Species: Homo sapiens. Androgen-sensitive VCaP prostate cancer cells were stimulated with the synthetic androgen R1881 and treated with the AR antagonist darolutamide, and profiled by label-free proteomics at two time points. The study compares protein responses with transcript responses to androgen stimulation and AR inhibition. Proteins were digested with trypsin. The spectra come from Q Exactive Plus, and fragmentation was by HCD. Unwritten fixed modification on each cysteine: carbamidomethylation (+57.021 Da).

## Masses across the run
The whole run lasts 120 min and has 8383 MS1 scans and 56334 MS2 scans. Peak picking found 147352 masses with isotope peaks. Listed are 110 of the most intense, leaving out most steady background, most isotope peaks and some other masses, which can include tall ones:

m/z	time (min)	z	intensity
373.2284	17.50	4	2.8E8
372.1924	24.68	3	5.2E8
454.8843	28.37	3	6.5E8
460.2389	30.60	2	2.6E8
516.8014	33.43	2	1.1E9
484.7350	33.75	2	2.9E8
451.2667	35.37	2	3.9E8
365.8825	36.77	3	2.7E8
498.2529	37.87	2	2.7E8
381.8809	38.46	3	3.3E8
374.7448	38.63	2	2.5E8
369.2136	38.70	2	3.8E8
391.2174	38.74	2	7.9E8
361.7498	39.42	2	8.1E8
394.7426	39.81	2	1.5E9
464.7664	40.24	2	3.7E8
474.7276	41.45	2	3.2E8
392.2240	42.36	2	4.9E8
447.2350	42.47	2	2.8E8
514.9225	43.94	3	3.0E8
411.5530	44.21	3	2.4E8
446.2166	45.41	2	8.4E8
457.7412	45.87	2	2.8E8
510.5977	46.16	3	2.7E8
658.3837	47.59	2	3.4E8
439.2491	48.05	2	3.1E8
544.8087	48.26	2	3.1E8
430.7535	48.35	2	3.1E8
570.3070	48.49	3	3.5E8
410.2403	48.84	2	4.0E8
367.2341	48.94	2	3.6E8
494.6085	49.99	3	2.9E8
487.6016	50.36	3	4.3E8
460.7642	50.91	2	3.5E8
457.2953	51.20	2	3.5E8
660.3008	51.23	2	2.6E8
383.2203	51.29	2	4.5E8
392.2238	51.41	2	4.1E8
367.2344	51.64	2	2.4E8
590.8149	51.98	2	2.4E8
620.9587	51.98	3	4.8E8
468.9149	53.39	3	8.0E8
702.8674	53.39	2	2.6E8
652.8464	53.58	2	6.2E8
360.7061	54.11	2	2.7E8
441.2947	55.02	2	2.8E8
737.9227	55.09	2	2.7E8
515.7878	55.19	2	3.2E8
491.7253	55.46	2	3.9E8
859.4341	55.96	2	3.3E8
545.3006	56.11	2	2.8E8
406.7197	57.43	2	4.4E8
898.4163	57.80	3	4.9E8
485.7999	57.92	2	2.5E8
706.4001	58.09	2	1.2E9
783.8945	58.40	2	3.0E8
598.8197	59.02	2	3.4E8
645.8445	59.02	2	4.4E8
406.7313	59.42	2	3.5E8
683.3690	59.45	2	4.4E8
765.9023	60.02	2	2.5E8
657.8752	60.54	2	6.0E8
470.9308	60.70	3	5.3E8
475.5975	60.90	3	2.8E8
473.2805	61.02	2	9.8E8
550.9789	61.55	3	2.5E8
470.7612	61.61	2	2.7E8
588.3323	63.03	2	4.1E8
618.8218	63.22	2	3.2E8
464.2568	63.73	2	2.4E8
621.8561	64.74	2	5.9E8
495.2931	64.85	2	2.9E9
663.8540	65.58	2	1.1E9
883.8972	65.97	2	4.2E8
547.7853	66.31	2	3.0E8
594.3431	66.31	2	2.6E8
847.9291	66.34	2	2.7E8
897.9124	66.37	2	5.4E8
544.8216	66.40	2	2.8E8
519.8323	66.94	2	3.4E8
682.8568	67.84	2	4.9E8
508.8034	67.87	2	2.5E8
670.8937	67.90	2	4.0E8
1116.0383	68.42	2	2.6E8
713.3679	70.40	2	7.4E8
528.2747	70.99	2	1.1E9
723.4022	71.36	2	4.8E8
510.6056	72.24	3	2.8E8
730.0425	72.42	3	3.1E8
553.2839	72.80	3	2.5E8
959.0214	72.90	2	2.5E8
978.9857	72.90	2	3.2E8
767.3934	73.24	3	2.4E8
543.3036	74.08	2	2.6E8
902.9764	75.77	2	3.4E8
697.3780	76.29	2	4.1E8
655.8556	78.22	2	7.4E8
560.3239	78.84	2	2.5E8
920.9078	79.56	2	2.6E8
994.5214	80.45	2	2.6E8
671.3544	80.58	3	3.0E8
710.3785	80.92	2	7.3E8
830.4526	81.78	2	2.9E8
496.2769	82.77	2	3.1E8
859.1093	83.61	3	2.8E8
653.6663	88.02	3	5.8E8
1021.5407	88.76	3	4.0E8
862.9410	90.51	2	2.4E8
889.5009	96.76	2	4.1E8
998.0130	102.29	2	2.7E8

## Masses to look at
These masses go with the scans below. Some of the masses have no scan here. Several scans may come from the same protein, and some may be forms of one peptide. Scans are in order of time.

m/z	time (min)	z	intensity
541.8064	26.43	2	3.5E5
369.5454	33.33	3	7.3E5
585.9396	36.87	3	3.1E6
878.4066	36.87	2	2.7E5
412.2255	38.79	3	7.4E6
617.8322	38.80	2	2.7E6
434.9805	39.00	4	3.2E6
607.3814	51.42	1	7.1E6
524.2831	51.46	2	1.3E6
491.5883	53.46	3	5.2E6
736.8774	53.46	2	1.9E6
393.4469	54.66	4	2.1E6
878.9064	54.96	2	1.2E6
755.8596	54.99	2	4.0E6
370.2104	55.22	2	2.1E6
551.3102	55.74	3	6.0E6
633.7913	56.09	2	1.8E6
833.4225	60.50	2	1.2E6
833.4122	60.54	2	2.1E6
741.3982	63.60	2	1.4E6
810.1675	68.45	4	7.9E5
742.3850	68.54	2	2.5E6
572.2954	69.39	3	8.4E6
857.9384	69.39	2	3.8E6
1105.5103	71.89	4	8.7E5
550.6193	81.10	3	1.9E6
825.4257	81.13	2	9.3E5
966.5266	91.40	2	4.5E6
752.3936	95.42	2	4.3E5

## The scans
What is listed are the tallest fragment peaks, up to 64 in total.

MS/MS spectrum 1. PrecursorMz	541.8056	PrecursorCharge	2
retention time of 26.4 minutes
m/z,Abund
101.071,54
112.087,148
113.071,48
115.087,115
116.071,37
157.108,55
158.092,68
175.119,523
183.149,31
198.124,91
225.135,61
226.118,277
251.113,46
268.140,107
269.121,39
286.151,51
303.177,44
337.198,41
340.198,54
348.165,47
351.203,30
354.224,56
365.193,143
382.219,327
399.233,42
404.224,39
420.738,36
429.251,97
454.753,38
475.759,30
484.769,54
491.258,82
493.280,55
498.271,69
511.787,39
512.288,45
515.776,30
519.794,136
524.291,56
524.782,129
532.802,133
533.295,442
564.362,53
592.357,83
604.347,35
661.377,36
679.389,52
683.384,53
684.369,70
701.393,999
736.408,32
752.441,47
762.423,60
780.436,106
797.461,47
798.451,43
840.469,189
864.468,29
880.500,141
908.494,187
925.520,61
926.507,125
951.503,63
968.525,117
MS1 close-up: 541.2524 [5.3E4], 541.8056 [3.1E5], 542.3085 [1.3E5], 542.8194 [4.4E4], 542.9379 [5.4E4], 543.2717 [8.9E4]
Marked peaks:
175.12,y1
303.18,y3
404.22,y4
491.26,y5
604.35,y6
840.47,y8
420.74,y8++
592.36,b5
679.39,b6
340.20,b6++
780.44,b7
908.49,b9
454.75,b9++
157.11,y1-H2O
158.09,y1-NH3
286.15,y3-NH3
951.50,y9-H2O
661.38,b6-H2O
762.42,b7-H2O
752.44,a7
880.50,a9
532.80,p-H2O++
533.30,p-NH3++
112.09,imm. R-NH3
Rank 1: LEVHLSTGAR, probability 85%

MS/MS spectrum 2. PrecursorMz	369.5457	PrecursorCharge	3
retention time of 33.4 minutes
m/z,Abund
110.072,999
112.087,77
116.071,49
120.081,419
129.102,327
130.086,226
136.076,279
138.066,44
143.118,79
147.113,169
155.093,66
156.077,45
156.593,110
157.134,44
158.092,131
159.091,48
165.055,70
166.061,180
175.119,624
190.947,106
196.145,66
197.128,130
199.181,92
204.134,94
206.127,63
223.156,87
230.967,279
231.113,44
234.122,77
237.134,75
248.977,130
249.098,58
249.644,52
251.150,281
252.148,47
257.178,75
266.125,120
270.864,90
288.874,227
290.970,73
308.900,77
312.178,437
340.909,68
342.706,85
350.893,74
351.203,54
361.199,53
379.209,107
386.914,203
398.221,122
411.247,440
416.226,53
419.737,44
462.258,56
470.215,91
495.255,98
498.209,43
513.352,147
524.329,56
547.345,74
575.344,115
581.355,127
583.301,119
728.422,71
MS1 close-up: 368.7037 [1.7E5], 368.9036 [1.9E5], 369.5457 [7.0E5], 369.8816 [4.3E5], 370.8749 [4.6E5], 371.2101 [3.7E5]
Marked peaks:
175.12,y1
312.18,y2
156.59,y2++
411.25,y3
206.13,y3++
524.33,y4
581.36,y5
728.42,y6
251.15,b2
379.21,b3
583.30,b5
158.09,y1-NH3
361.20,b3-H2O
223.16,a2
237.13,VH internal
266.13,HQ internal
470.22,HQFG internal
110.07,imm. H
112.09,imm. R-NH3
120.08,imm. F
Rank 1: IHQFGIVHR, probability 99%

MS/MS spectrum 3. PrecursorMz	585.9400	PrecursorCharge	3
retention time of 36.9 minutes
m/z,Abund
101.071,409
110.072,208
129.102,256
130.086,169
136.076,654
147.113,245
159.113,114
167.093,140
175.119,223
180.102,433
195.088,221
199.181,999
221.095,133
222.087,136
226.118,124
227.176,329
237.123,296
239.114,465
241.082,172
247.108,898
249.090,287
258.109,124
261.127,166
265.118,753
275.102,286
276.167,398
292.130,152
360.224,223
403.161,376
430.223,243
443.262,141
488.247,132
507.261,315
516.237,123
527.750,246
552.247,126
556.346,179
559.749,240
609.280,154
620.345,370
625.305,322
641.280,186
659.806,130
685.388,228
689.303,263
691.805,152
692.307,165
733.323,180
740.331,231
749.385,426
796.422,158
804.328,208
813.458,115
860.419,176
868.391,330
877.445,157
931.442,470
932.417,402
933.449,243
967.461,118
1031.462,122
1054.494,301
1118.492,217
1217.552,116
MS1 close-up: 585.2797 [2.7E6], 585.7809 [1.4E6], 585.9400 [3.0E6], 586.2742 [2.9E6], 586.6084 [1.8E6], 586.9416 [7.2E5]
Marked peaks:
175.12,y1
276.17,y2
552.25,y4
689.30,y5
804.33,y6
1031.46,y8
516.24,y8++
1118.49,y9
559.75,y9++
641.28,y10++
691.81,y11++
227.18,b2
488.25,y4-CH4SO
625.31,y5-CH4SO
740.33,y6-CH4SO
868.39,y7-CH4SO
967.46,y8-CH4SO
1054.49,y9-CH4SO
527.75,y9-CH4SO++
1217.55,y10-CH4SO
609.28,y10-CH4SO++
659.81,y11-CH4SO++
199.18,a2
101.07,imm. Q
110.07,imm. H
136.08,imm. Y
692.31,y11++ iso1
Rank 1: ILM[Oxidation]TYSVQDHM[Oxidation]ETR, probability 99%
Another precursor seems to contribute: EYQELM[Oxidation]NVK/2 at m/z 585.28, with y1 147.11, y3 360.22, y4 507.26, y5 620.35, y6 749.39, y7 877.45

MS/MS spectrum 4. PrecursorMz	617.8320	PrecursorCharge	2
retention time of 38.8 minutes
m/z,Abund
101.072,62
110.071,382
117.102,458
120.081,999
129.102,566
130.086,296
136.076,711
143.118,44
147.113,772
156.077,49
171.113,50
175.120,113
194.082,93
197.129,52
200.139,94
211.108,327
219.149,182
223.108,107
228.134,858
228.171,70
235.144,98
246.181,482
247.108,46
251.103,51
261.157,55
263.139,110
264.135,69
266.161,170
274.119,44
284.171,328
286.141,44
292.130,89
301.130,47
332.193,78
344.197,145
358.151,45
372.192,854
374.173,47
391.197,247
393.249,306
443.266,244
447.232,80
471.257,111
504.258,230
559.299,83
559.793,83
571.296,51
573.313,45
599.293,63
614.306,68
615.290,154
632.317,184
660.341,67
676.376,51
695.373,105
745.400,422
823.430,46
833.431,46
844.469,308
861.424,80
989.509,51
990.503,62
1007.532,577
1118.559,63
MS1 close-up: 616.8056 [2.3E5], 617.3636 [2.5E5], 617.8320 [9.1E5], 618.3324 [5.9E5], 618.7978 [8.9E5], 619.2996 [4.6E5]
Marked peaks:
147.11,y1
284.17,y2
447.23,y3
504.26,y4
632.32,y5
745.40,y6
844.47,y7
1007.53,y8
228.13,b2
391.20,b3
129.10,y1-H2O
130.09,y1-NH3
266.16,y2-H2O
615.29,y5-NH3
990.50,y8-NH3
1118.56,y9-NH3
211.11,b2-NH3
374.17,b3-NH3
200.14,a2
235.14,YV-CO internal
263.14,YV internal
264.14,QY-CO internal
292.13,QY internal
301.13,YH internal
358.15,GYH internal
101.07,imm. Q
110.07,imm. H
136.08,imm. Y
Rank 1: VQYVIQGYHK, probability 99%

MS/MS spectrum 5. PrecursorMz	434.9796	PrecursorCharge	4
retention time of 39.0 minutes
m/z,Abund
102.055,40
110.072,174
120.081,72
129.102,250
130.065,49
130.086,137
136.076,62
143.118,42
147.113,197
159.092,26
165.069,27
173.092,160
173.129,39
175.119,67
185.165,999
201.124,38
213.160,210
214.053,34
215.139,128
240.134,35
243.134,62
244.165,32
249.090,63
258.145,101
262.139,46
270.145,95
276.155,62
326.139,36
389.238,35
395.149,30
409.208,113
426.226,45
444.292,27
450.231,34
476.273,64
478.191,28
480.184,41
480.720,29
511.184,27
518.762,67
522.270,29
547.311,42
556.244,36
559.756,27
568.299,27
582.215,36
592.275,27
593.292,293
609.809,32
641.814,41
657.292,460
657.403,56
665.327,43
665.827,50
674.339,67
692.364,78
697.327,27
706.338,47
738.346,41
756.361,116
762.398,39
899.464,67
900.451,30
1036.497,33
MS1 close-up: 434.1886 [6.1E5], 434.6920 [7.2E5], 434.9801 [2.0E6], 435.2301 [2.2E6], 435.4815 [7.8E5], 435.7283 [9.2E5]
Marked peaks:
147.11,y1
276.16,y2
389.24,y3
476.27,y4
547.31,y5
762.40,y7
899.46,y8
450.23,y8++
1036.50,y9
518.76,y9++
568.30,y10++
641.81,y11++
706.34,y12++
213.16,b2
129.10,y1-H2O
130.09,y1-NH3
258.15,y2-H2O
130.07,y2-NH3++
674.34,y12-CH4SO++
697.33,y12-H2O++
665.83,b12-H2O++
185.17,a2
173.09,TA internal
173.13,SL-CO internal
201.12,SL internal
215.14,LE-CO internal
243.13,LE internal
102.06,imm. E
110.07,imm. H
Rank 1: LVLEM[Oxidation]VHHNTASLEK, probability 99%
Another precursor seems to contribute: LVTM[Oxidation]FDK/2 at m/z 435.23, with y2 262.14, y3 409.21, y4 556.24, y5 657.29, y6 756.36

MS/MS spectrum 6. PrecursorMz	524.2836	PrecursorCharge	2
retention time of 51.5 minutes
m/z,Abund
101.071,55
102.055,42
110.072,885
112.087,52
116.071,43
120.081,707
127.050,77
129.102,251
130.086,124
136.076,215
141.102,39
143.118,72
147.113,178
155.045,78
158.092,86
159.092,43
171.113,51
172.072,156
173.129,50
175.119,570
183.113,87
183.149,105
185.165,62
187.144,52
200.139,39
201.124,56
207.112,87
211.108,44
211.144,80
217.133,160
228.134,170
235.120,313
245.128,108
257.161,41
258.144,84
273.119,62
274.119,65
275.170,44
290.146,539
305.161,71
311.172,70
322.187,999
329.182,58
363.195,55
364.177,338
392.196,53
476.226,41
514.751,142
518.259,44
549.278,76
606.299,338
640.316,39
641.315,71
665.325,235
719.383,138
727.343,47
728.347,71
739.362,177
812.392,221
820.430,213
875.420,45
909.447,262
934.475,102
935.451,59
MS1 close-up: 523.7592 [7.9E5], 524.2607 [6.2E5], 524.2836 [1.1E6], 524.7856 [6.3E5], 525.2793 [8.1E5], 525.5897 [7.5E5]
Marked peaks:
175.12,y1
363.20,y3
549.28,y4
606.30,y5
719.38,y6
820.43,y7
934.48,y8
228.13,b2
329.18,b3
158.09,y1-NH3
211.11,b2-NH3
311.17,b3-H2O
200.14,a2
112.09,imm. R-NH3
159.09,imm. W
Rank 1: INTLGWTSR, probability 99%

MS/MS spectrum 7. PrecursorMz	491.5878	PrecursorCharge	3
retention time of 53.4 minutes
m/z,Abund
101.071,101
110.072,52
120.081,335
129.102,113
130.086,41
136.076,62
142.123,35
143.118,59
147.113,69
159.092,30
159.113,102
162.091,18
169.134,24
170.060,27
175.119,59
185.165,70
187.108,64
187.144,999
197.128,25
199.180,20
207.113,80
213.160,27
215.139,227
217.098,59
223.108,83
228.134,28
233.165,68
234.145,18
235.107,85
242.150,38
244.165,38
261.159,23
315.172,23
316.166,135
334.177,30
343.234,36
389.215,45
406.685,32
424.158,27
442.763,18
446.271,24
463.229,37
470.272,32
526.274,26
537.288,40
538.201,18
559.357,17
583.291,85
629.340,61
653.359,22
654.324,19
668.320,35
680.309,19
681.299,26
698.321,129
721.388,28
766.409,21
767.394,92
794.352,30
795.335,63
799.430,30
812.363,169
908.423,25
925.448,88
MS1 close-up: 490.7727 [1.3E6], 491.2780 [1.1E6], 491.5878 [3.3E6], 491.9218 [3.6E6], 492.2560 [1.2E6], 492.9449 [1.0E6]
Marked peaks:
147.11,y1
389.22,y3
526.27,y4
583.29,y5
698.32,y6
812.36,y7
406.69,y7++
925.45,y8
463.23,y8++
215.14,b2
129.10,y1-H2O
130.09,y1-NH3
681.30,y6-NH3
795.34,y7-NH3
908.42,y8-NH3
197.13,b2-H2O
187.14,a2
159.11,SV-CO internal
185.17,VI-CO internal
187.11,SV internal
207.11,FS-CO internal
213.16,VI internal
217.10,FS-H2O internal
228.13,IN internal
233.17,LF-CO internal
235.11,FS internal
261.16,LF internal
316.17,FSV-H2O internal
334.18,FSV internal
424.16,NN[Deamidated]GH internal
101.07,imm. Q
110.07,imm. H
120.08,imm. F
Rank 1: TLFSVINN[Deamidated]GHNQK, probability 99%

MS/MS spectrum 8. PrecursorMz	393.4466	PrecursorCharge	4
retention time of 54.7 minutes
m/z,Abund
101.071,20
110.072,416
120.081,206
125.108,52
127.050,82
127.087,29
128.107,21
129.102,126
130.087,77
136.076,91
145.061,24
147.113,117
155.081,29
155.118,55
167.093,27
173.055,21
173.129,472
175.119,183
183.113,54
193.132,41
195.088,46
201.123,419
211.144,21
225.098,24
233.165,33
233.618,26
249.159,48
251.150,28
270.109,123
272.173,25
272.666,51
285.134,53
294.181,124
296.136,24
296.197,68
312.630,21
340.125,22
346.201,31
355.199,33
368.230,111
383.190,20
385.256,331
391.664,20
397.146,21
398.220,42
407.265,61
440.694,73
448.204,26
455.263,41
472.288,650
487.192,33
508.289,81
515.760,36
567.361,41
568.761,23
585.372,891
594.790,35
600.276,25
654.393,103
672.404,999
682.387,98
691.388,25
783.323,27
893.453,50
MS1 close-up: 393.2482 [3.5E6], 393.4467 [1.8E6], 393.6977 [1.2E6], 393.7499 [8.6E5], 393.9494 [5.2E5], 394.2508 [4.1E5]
Marked peaks:
147.11,y1
294.18,y2
407.27,y3
272.67,y4++
691.39,y5
346.20,y5++
893.45,y7
515.76,y8++
594.79,y10++
155.08,b2
270.11,b3
383.19,b4
440.69,b9++
129.10,y1-H2O
130.09,y1-NH3
127.09,a2
355.20,a4
296.14,TGH internal
340.13,HSD internal
397.15,GHSD internal
398.22,FHL internal
487.19,HSDF internal
110.07,imm. H
120.08,imm. F
Rank 1: PGDLTGHSDFHLFK, probability 99%

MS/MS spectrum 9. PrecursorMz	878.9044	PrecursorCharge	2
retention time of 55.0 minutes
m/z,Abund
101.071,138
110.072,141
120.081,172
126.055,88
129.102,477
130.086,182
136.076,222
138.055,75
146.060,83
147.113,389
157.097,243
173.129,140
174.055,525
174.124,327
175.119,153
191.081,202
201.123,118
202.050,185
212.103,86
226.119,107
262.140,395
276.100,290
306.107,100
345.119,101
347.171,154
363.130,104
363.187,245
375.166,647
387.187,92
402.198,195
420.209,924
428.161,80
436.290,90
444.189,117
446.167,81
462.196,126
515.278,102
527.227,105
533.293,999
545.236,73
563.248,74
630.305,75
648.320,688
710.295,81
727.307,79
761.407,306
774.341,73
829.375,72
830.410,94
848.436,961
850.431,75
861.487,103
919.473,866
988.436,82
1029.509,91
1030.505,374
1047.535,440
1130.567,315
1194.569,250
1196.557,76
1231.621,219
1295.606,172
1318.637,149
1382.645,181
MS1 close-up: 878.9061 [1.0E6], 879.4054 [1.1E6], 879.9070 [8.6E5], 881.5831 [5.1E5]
Marked peaks:
147.11,y1
262.14,y2
363.19,y3
420.21,y4
533.29,y5
648.32,y6
761.41,y7
848.44,y8
919.47,y9
1047.54,y10
1194.57,y11
1295.61,y12
1382.65,y13
829.38,y15++
157.10,b2
375.17,b3
462.20,b4
563.25,b5
130.09,y1-NH3
402.20,y4-H2O
515.28,y5-H2O
630.31,y6-H2O
1030.51,y10-NH3
1130.57,y11-CH4SO
1231.62,y12-CH4SO
444.19,b4-H2O
545.24,b5-H2O
774.34,b7-CH4SO
129.10,a2
347.17,a3
173.13,SL-CO internal
201.12,SL internal
276.10,GW[Dioxidation] internal
306.11,W[Dioxidation]S internal
345.12,GW[Dioxidation]S-H2O internal
363.13,GW[Dioxidation]S internal
387.19,ASLD internal
101.07,imm. Q
Rank 1: VGW[Dioxidation]STM[Oxidation]QASLDLGTDK, probability 90%

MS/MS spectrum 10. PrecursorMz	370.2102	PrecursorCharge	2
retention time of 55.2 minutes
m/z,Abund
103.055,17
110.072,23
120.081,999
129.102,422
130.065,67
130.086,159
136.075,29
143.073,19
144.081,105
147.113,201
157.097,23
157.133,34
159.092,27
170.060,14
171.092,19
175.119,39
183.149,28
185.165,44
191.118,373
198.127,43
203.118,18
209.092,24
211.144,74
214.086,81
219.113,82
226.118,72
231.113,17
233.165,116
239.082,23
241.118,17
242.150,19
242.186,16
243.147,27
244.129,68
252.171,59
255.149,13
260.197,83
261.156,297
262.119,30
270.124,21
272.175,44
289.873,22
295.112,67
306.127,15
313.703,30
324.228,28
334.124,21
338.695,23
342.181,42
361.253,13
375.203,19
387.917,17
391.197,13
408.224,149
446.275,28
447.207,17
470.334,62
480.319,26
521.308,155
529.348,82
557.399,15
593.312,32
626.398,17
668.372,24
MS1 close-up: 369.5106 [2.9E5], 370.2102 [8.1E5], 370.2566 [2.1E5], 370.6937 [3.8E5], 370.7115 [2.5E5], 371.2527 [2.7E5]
Marked peaks:
147.11,y1
521.31,y5
261.16,y5++
668.37,y6
219.11,b2
375.20,b4
593.31,b6
129.10,y1-H2O
130.09,y1-NH3
191.12,a2
157.10,VG internal
120.08,imm. F
Rank 1: AFVGAFK, probability 75%

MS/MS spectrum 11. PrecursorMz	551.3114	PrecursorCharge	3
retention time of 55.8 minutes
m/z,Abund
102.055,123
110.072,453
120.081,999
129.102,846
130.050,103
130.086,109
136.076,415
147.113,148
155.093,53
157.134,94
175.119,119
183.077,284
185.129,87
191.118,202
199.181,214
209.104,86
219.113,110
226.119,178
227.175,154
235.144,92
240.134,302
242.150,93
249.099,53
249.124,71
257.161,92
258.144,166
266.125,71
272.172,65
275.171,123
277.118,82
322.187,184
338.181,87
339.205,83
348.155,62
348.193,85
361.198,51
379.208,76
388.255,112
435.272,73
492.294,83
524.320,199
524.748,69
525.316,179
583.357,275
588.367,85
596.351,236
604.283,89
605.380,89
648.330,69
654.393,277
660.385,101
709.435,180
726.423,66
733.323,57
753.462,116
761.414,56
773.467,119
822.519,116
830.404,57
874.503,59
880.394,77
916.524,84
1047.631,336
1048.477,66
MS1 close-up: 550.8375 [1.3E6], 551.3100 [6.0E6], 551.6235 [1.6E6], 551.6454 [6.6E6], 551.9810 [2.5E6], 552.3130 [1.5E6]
Marked peaks:
147.11,y1
275.17,y2
388.26,y3
525.32,y4
596.35,y5
709.44,y6
822.52,y7
1047.63,y9
524.32,y9++
588.37,y10++
726.42,y12++
130.05,b1
348.16,b3
830.40,b7
129.10,y1-H2O
130.09,y1-NH3
257.16,y2-H2O
258.14,y2-NH3
183.08,b2-H2O
102.06,a1
157.13,IA-CO internal
185.13,IA internal
191.12,AF-CO internal
199.18,II-CO internal
209.10,AH internal
219.11,AF internal
226.12,PQ internal
227.18,II internal
242.15,QI internal
249.12,FE-CO internal
277.12,FE internal
322.19,IAH internal
339.21,PQI internal
435.27,IIAH internal
660.39,PQIIAH internal
110.07,imm. H
120.08,imm. F
Rank 1: [Acetyl]-SAFEKPQIIAHIQK, probability 99%
Another precursor seems to contribute: HQLILPAFEHEYR/3 at m/z 551.62, with y1 175.12, b2 266.13, y2 338.18, b3 379.21, b4 492.29, y4 604.28, b5 605.38, y5 733.32, b7 773.47, y6 880.39

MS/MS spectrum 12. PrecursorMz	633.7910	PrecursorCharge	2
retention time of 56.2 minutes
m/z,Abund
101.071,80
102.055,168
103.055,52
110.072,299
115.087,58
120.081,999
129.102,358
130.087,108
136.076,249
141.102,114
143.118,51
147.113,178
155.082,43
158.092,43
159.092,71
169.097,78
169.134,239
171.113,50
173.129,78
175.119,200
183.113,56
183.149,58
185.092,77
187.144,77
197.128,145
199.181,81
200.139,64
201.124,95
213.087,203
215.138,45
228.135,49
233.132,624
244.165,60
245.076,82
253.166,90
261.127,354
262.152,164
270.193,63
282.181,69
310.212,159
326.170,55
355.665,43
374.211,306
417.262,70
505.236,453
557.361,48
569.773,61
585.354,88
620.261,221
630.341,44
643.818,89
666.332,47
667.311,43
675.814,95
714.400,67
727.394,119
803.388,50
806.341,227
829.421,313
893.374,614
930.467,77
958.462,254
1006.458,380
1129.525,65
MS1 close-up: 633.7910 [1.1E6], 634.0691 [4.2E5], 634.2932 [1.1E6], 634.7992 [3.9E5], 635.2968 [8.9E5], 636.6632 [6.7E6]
Marked peaks:
175.12,y1
262.15,y2
505.24,y5
620.26,y6
806.34,y7
893.37,y8
1006.46,y9
261.13,b2
374.21,b3
158.09,y1-NH3
197.13,b2-CH4SO
310.21,b3-CH4SO
233.13,a2
102.06,imm. E
159.09,imm. W
Rank 1: M[Oxidation]LLSWDGGESR, probability 99%

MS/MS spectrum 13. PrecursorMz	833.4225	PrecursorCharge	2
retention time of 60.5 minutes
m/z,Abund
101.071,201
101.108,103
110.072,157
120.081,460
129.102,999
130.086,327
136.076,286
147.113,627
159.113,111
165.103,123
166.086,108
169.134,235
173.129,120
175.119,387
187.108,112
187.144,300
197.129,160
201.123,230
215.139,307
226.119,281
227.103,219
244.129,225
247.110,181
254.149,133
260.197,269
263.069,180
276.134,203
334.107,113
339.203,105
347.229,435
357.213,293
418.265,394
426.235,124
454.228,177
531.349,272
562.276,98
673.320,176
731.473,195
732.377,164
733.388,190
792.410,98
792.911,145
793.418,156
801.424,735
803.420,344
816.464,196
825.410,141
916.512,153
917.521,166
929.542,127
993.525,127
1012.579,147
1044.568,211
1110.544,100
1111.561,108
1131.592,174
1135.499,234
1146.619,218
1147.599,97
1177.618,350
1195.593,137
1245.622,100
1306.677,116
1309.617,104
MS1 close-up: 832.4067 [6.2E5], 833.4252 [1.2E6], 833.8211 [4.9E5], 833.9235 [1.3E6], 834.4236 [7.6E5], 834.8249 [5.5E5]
Marked peaks:
147.11,y1
260.20,y2
347.23,y3
418.27,y4
531.35,y5
731.47,y7
993.53,y9
1195.59,y11
1309.62,y12
244.13,b2
357.21,b3
673.32,b6
1135.50,b10
129.10,y1-H2O
130.09,y1-NH3
1131.59,y11-CH4SO
226.12,b2-H2O
227.10,b2-NH3
339.20,b3-H2O
454.23,b4-NH3
101.11,a1
801.42,p-CH4SO++
Rank 1: KDLNSDM[Oxidation]DSILASLK, probability 99%

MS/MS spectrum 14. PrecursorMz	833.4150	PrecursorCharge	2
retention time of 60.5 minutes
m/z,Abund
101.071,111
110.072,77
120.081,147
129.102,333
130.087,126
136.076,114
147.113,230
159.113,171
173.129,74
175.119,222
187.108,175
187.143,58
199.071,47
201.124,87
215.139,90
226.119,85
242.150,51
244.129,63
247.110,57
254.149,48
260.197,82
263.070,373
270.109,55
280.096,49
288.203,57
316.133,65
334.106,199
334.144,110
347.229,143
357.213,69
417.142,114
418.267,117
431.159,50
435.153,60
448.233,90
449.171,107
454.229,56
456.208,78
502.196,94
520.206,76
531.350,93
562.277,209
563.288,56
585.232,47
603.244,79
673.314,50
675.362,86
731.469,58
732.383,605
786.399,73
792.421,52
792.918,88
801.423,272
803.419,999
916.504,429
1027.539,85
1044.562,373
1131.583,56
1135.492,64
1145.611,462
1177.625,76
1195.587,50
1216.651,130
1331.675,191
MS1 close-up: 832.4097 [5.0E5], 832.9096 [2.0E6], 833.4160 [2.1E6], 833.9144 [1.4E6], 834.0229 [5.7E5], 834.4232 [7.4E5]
Same precursor as scan 13 and at about the same time. The peaks in common include scan 13's b10, y1, y2, y3, y4, y5, y7 and y11.
Marked peaks:
147.11,y1
260.20,y2
347.23,y3
418.27,y4
531.35,y5
731.47,y7
1195.59,y11
244.13,b2
357.21,b3
673.31,b6
1135.49,b10
129.10,y1-H2O
130.09,y1-NH3
1131.58,y11-CH4SO
226.12,b2-H2O
454.23,b4-NH3
801.42,p-CH4SO++
Rank 1: KDLNSDM[Oxidation]DSILASLK, probability 90%
Another precursor seems to contribute: SVM[Oxidation]DATQIAGLNCLR/2 at m/z 832.91, with y1 175.12, b2 187.11, y2 288.20, b3 334.14, y3 448.23, b4 449.17, b5 520.21, y4 562.28, y5 675.36, y6 732.38, y7 803.42, y8 916.50, y9 1044.56, y10 1145.61, y11 1216.65, y12 1331.68

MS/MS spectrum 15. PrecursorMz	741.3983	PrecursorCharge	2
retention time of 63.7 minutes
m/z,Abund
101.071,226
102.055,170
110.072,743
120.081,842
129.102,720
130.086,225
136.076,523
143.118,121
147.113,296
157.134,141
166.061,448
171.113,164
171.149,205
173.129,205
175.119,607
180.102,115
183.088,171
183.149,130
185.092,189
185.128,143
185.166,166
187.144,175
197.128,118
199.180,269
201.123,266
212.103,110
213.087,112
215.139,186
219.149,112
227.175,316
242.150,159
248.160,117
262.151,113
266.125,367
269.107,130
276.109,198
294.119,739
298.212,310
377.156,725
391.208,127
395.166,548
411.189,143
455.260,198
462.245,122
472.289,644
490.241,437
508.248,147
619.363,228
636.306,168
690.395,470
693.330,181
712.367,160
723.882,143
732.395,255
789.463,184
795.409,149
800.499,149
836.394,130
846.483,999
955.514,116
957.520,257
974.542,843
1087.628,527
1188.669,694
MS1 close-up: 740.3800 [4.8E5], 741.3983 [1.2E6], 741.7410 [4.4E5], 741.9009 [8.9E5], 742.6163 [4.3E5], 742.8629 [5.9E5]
Marked peaks:
175.12,y1
262.15,y2
472.29,y4
619.36,y5
690.40,y6
789.46,y7
846.48,y8
974.54,y9
1087.63,y10
1188.67,y11
166.06,b1
294.12,b2
395.17,b3
508.25,b4
636.31,b5
693.33,b6
455.26,y4-NH3
957.52,y9-NH3
276.11,b2-H2O
377.16,b3-H2O
490.24,b4-H2O
266.13,a2
732.40,p-H2O++
143.12,VA-CO internal
171.11,VA internal
173.13,IS-CO internal
187.14,TL-CO internal
197.13,TL-H2O internal
201.12,IS internal
215.14,TL internal
242.15,LQ internal
101.07,imm. Q
110.07,imm. H
120.08,imm. F
Rank 1: [Formyl]-HQTLQGVAFPISR, probability 90%

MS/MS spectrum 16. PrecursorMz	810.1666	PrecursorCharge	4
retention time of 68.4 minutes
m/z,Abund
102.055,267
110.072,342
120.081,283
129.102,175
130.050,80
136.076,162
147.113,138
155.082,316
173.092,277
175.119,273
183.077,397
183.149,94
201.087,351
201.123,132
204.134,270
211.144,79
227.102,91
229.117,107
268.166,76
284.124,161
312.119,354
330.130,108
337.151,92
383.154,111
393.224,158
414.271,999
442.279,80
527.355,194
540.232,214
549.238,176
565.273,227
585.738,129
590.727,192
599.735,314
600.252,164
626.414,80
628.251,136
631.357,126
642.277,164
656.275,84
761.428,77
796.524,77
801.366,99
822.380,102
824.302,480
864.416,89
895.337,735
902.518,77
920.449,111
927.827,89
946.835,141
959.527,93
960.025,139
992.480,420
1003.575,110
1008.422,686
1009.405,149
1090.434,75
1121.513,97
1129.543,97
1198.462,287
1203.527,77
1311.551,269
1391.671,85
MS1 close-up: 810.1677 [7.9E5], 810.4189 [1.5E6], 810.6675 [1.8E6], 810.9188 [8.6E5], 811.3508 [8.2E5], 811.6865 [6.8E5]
Marked peaks:
147.11,y1
204.13,y2
414.27,y4
527.36,y5
796.52,y8
761.43,y15++
959.53,y19++
201.09,b2
330.13,b3
129.10,y1-H2O
183.08,b2-H2O
312.12,b3-H2O
383.15,b4-H2O
1090.43,b11-H2O
1203.53,b12-H2O
102.06,a1
173.09,a2
268.17,PLG internal
284.12,GPE internal
110.07,imm. H
960.03,y19++ iso1
Rank 1: EAEAGPAETHDLVGPELTSGHNTQGLVLPLGK, probability 90%

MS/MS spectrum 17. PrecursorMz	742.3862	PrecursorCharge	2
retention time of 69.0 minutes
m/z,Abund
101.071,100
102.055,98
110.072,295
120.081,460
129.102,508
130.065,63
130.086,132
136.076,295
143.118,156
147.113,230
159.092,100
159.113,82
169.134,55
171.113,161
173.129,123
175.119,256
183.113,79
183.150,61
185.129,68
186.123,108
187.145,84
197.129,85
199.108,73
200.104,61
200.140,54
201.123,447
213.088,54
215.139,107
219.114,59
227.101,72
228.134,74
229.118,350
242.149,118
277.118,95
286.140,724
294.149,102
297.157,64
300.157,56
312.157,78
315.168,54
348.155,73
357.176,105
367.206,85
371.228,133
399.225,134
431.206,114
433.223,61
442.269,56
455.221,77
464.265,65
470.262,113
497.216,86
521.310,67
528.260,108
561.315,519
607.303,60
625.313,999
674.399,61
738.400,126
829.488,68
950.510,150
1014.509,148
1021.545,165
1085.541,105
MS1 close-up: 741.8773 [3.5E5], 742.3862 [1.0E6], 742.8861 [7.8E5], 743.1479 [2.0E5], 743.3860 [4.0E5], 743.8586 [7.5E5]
Marked peaks:
147.11,y1
294.15,y2
431.21,y3
528.26,y4
625.31,y5
738.40,y6
1014.51,y8
1085.54,y9
229.12,b2
286.14,b3
399.23,b4
470.26,b5
129.10,y1-H2O
130.09,y1-NH3
277.12,y2-NH3
367.21,y3-CH4SO
464.27,y4-CH4SO
561.32,y5-CH4SO
674.40,y6-CH4SO
950.51,y8-CH4SO
1021.55,y9-CH4SO
201.12,a2
371.23,a4
442.27,a5
143.12,LG-CO internal
171.11,LG internal
185.13,LA internal
219.11,AF internal
242.15,GLA internal
348.16,AFE internal
102.06,imm. E
110.07,imm. H
120.08,imm. F
Rank 1: DLGLAFEIPPHM[Oxidation]K, probability 99%

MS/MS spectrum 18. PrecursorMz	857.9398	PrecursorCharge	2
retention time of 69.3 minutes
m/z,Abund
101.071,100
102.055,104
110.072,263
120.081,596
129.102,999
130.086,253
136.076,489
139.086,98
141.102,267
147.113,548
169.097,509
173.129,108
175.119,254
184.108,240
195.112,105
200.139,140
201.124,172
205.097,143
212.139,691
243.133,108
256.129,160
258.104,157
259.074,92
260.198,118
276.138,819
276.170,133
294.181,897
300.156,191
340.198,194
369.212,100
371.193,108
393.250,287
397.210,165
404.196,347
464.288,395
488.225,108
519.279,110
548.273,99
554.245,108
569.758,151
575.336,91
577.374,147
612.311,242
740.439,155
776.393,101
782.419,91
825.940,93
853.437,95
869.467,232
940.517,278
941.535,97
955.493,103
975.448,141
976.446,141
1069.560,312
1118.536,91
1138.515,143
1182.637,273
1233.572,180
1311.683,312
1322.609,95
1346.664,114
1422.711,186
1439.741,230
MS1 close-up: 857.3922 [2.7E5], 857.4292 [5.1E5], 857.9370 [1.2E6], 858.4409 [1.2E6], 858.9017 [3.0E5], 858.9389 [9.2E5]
Marked peaks:
147.11,y1
294.18,y2
393.25,y3
464.29,y4
577.37,y5
740.44,y6
869.47,y7
940.52,y8
1069.56,y9
1182.64,y10
1311.68,y11
1439.74,y12
276.14,b2
404.20,b3
975.45,b8
488.23,b8++
1138.52,b9
569.76,b9++
129.10,y1-H2O
130.09,y1-NH3
276.17,y2-H2O
1422.71,y12-NH3
212.14,b2-CH4SO
340.20,b3-CH4SO
1233.57,b10-H2O
825.94,p-CH4SO++
243.13,EL internal
371.19,QEL internal
101.07,imm. Q
102.06,imm. E
120.08,imm. F
136.08,imm. Y
976.45,b8 iso1
Rank 1: M[Oxidation]KQELEAEYLAVFK, probability 99%

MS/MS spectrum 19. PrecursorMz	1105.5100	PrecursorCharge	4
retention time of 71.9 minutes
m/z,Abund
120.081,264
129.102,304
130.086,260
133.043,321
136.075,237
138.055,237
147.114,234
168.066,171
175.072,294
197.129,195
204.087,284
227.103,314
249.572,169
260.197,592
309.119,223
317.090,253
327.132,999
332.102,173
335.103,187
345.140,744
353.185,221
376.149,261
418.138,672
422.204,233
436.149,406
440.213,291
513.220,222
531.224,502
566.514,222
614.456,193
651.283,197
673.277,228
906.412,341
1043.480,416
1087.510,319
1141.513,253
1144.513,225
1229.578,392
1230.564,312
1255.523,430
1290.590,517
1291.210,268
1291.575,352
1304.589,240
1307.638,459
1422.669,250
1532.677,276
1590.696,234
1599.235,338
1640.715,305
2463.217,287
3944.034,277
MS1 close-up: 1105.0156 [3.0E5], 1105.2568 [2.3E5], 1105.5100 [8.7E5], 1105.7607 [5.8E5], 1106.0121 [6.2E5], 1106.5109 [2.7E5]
Marked peaks: no assignments
Rank 1: none found

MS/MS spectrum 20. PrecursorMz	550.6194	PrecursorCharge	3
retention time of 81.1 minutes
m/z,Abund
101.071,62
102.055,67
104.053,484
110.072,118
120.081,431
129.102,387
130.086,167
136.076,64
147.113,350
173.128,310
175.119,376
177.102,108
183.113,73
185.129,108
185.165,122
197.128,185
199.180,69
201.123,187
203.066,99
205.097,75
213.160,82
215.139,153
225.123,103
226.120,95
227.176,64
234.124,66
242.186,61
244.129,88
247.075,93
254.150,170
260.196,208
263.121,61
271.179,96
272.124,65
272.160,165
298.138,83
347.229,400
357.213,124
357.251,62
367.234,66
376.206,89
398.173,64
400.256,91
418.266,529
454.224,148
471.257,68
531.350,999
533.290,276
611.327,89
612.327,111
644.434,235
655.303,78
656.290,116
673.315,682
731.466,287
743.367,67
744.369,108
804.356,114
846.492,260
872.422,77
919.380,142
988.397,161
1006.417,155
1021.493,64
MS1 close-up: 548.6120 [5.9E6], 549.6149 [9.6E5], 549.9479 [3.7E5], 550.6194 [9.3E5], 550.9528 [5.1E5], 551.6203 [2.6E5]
Compared with scan 14, the neutral mass is about 15.98 Da lighter. Recurring here: that scan's b3, b6, y1, y2, y3, y4, y5 and y7.
Marked peaks:
147.11,y1
260.20,y2
347.23,y3
418.27,y4
531.35,y5
644.43,y6
731.47,y7
846.49,y8
244.13,b2
357.21,b3
471.26,b4
673.32,b6
804.36,b7
919.38,b8
1006.42,b9
129.10,y1-H2O
130.09,y1-NH3
242.19,y2-H2O
400.26,y4-H2O
201.12,y4-NH3++
226.12,b2-H2O
454.22,b4-NH3
655.30,b6-H2O
656.29,b6-NH3
988.40,b9-H2O
743.37,b14-H2O++
185.13,LA internal
199.18,IL-CO internal
203.07,SD internal
227.18,IL internal
247.08,DM internal
254.15,LAS-H2O internal
272.16,LAS internal
104.05,imm. M
Rank 1: KDLNSDMDSILASLK, probability 99%

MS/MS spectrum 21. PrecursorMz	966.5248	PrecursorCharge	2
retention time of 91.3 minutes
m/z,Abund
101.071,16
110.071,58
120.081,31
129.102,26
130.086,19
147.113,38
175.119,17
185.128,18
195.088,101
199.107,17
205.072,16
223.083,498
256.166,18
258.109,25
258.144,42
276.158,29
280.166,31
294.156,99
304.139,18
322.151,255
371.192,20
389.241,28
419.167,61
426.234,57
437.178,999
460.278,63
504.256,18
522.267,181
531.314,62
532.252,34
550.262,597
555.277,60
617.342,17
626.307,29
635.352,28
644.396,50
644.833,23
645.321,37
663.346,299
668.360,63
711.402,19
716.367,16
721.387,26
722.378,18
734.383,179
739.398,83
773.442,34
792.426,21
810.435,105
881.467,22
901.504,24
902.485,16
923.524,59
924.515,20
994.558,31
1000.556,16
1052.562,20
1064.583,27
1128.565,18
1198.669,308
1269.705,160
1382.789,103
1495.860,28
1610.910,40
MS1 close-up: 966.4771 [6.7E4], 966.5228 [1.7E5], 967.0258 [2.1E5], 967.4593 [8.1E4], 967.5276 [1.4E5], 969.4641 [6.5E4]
Marked peaks:
147.11,y1
276.16,y2
389.24,y3
460.28,y4
531.31,y5
644.40,y6
773.44,y7
901.50,y8
1000.56,y9
1198.67,y11
1269.71,y12
635.35,y12++
1382.79,y13
1495.86,y14
1610.91,y15
223.08,b2
322.15,b3
437.18,b4
550.26,b5
663.35,b6
734.38,b7
644.83,b12++
129.10,y1-H2O
130.09,y1-NH3
258.14,y2-H2O
205.07,b2-H2O
304.14,b3-H2O
419.17,b4-H2O
532.25,b5-H2O
716.37,b7-H2O
195.09,a2
294.16,a3
522.27,a5
185.13,LA internal
199.11,PT internal
256.17,LAA internal
258.11,QE internal
371.19,QEL internal
426.23,PTVQ internal
555.28,PTVQE internal
668.36,PTVQEL internal
101.07,imm. Q
110.07,imm. H
Rank 1: [Formyl]-GHVDILAPTVQELAALEK, probability 85%

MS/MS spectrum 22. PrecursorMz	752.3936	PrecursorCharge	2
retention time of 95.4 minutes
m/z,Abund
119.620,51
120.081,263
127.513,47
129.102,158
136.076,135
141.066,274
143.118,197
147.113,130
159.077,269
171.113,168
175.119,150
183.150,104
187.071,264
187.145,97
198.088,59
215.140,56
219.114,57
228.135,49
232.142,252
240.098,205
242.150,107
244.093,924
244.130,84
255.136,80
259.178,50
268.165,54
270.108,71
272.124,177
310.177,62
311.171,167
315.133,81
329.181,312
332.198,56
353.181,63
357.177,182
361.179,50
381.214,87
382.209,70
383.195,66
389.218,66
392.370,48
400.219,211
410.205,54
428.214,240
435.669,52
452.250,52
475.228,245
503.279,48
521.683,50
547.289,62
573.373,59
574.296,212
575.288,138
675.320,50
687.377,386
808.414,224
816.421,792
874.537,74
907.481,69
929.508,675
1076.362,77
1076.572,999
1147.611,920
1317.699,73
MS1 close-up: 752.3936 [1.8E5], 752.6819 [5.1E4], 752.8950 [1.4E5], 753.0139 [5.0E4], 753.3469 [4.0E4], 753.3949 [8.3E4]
Marked peaks: no assignments
Rank 1: no confident match

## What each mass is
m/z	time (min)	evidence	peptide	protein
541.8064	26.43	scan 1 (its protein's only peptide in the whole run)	LEVHLSTGAR	LAMA2 (rests on one peptide)
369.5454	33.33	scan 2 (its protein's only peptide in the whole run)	IHQFGIVHR	CDC7 (rests on one peptide)
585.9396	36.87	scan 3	ILM[Oxidation]TYSVQDHM[Oxidation]ETR	BAZ1B
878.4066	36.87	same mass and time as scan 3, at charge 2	ILM[Oxidation]TYSVQDHM[Oxidation]ETR	BAZ1B
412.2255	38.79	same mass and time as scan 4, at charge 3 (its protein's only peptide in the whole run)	VQYVIQGYHK	BABAM2 (rests on one peptide)
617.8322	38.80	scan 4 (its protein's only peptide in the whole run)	VQYVIQGYHK	BABAM2 (rests on one peptide)
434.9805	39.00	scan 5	LVLEM[Oxidation]VHHNTASLEK	BAZ1B
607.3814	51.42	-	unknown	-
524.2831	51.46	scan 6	INTLGWTSR	HTT
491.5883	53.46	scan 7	TLFSVINN[Deamidated]GHNQK	PDS5B
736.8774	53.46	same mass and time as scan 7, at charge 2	TLFSVINN[Deamidated]GHNQK	PDS5B
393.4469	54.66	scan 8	PGDLTGHSDFHLFK	EIF4E2
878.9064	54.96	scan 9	VGW[Dioxidation]STM[Oxidation]QASLDLGTDK	DDX1
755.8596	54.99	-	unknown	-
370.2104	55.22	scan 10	AFVGAFK (uncertain)	NBEAL2, if the peptide is right
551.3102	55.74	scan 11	[Acetyl]-SAFEKPQIIAHIQK	DNAAF10
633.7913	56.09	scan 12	M[Oxidation]LLSWDGGESR	FAM91A1
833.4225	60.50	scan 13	KDLNSDM[Oxidation]DSILASLK	HADHA
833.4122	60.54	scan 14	KDLNSDM[Oxidation]DSILASLK	HADHA
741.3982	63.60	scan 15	[Formyl]-HQTLQGVAFPISR	TWF1
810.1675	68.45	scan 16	EAEAGPAETHDLVGPELTSGHNTQGLVLPLGK	NBEAL2
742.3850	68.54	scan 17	DLGLAFEIPPHM[Oxidation]K	DDX1
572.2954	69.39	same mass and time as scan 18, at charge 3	M[Oxidation]KQELEAEYLAVFK	SNX5
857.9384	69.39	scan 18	M[Oxidation]KQELEAEYLAVFK	SNX5
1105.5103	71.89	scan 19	unknown	-
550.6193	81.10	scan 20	KDLNSDMDSILASLK	HADHA
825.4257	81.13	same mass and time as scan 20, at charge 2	KDLNSDMDSILASLK	HADHA
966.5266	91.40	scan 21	[Formyl]-GHVDILAPTVQELAALEK	DDX1
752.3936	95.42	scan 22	unknown	-

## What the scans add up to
- Scans 3 and 5: 2 peptides of Tyrosine-protein kinase BAZ1B (BAZ1B, Q9UIG0). These scans cover residues 87-101 and 756-769 of its 1483 residues.
- Scans 9, 17 and 21: 3 peptides of ATP-dependent RNA helicase DDX1 (DDX1, Q92499). These scans cover residues 147-162, 211-223 and 703-720 of its 740 residues.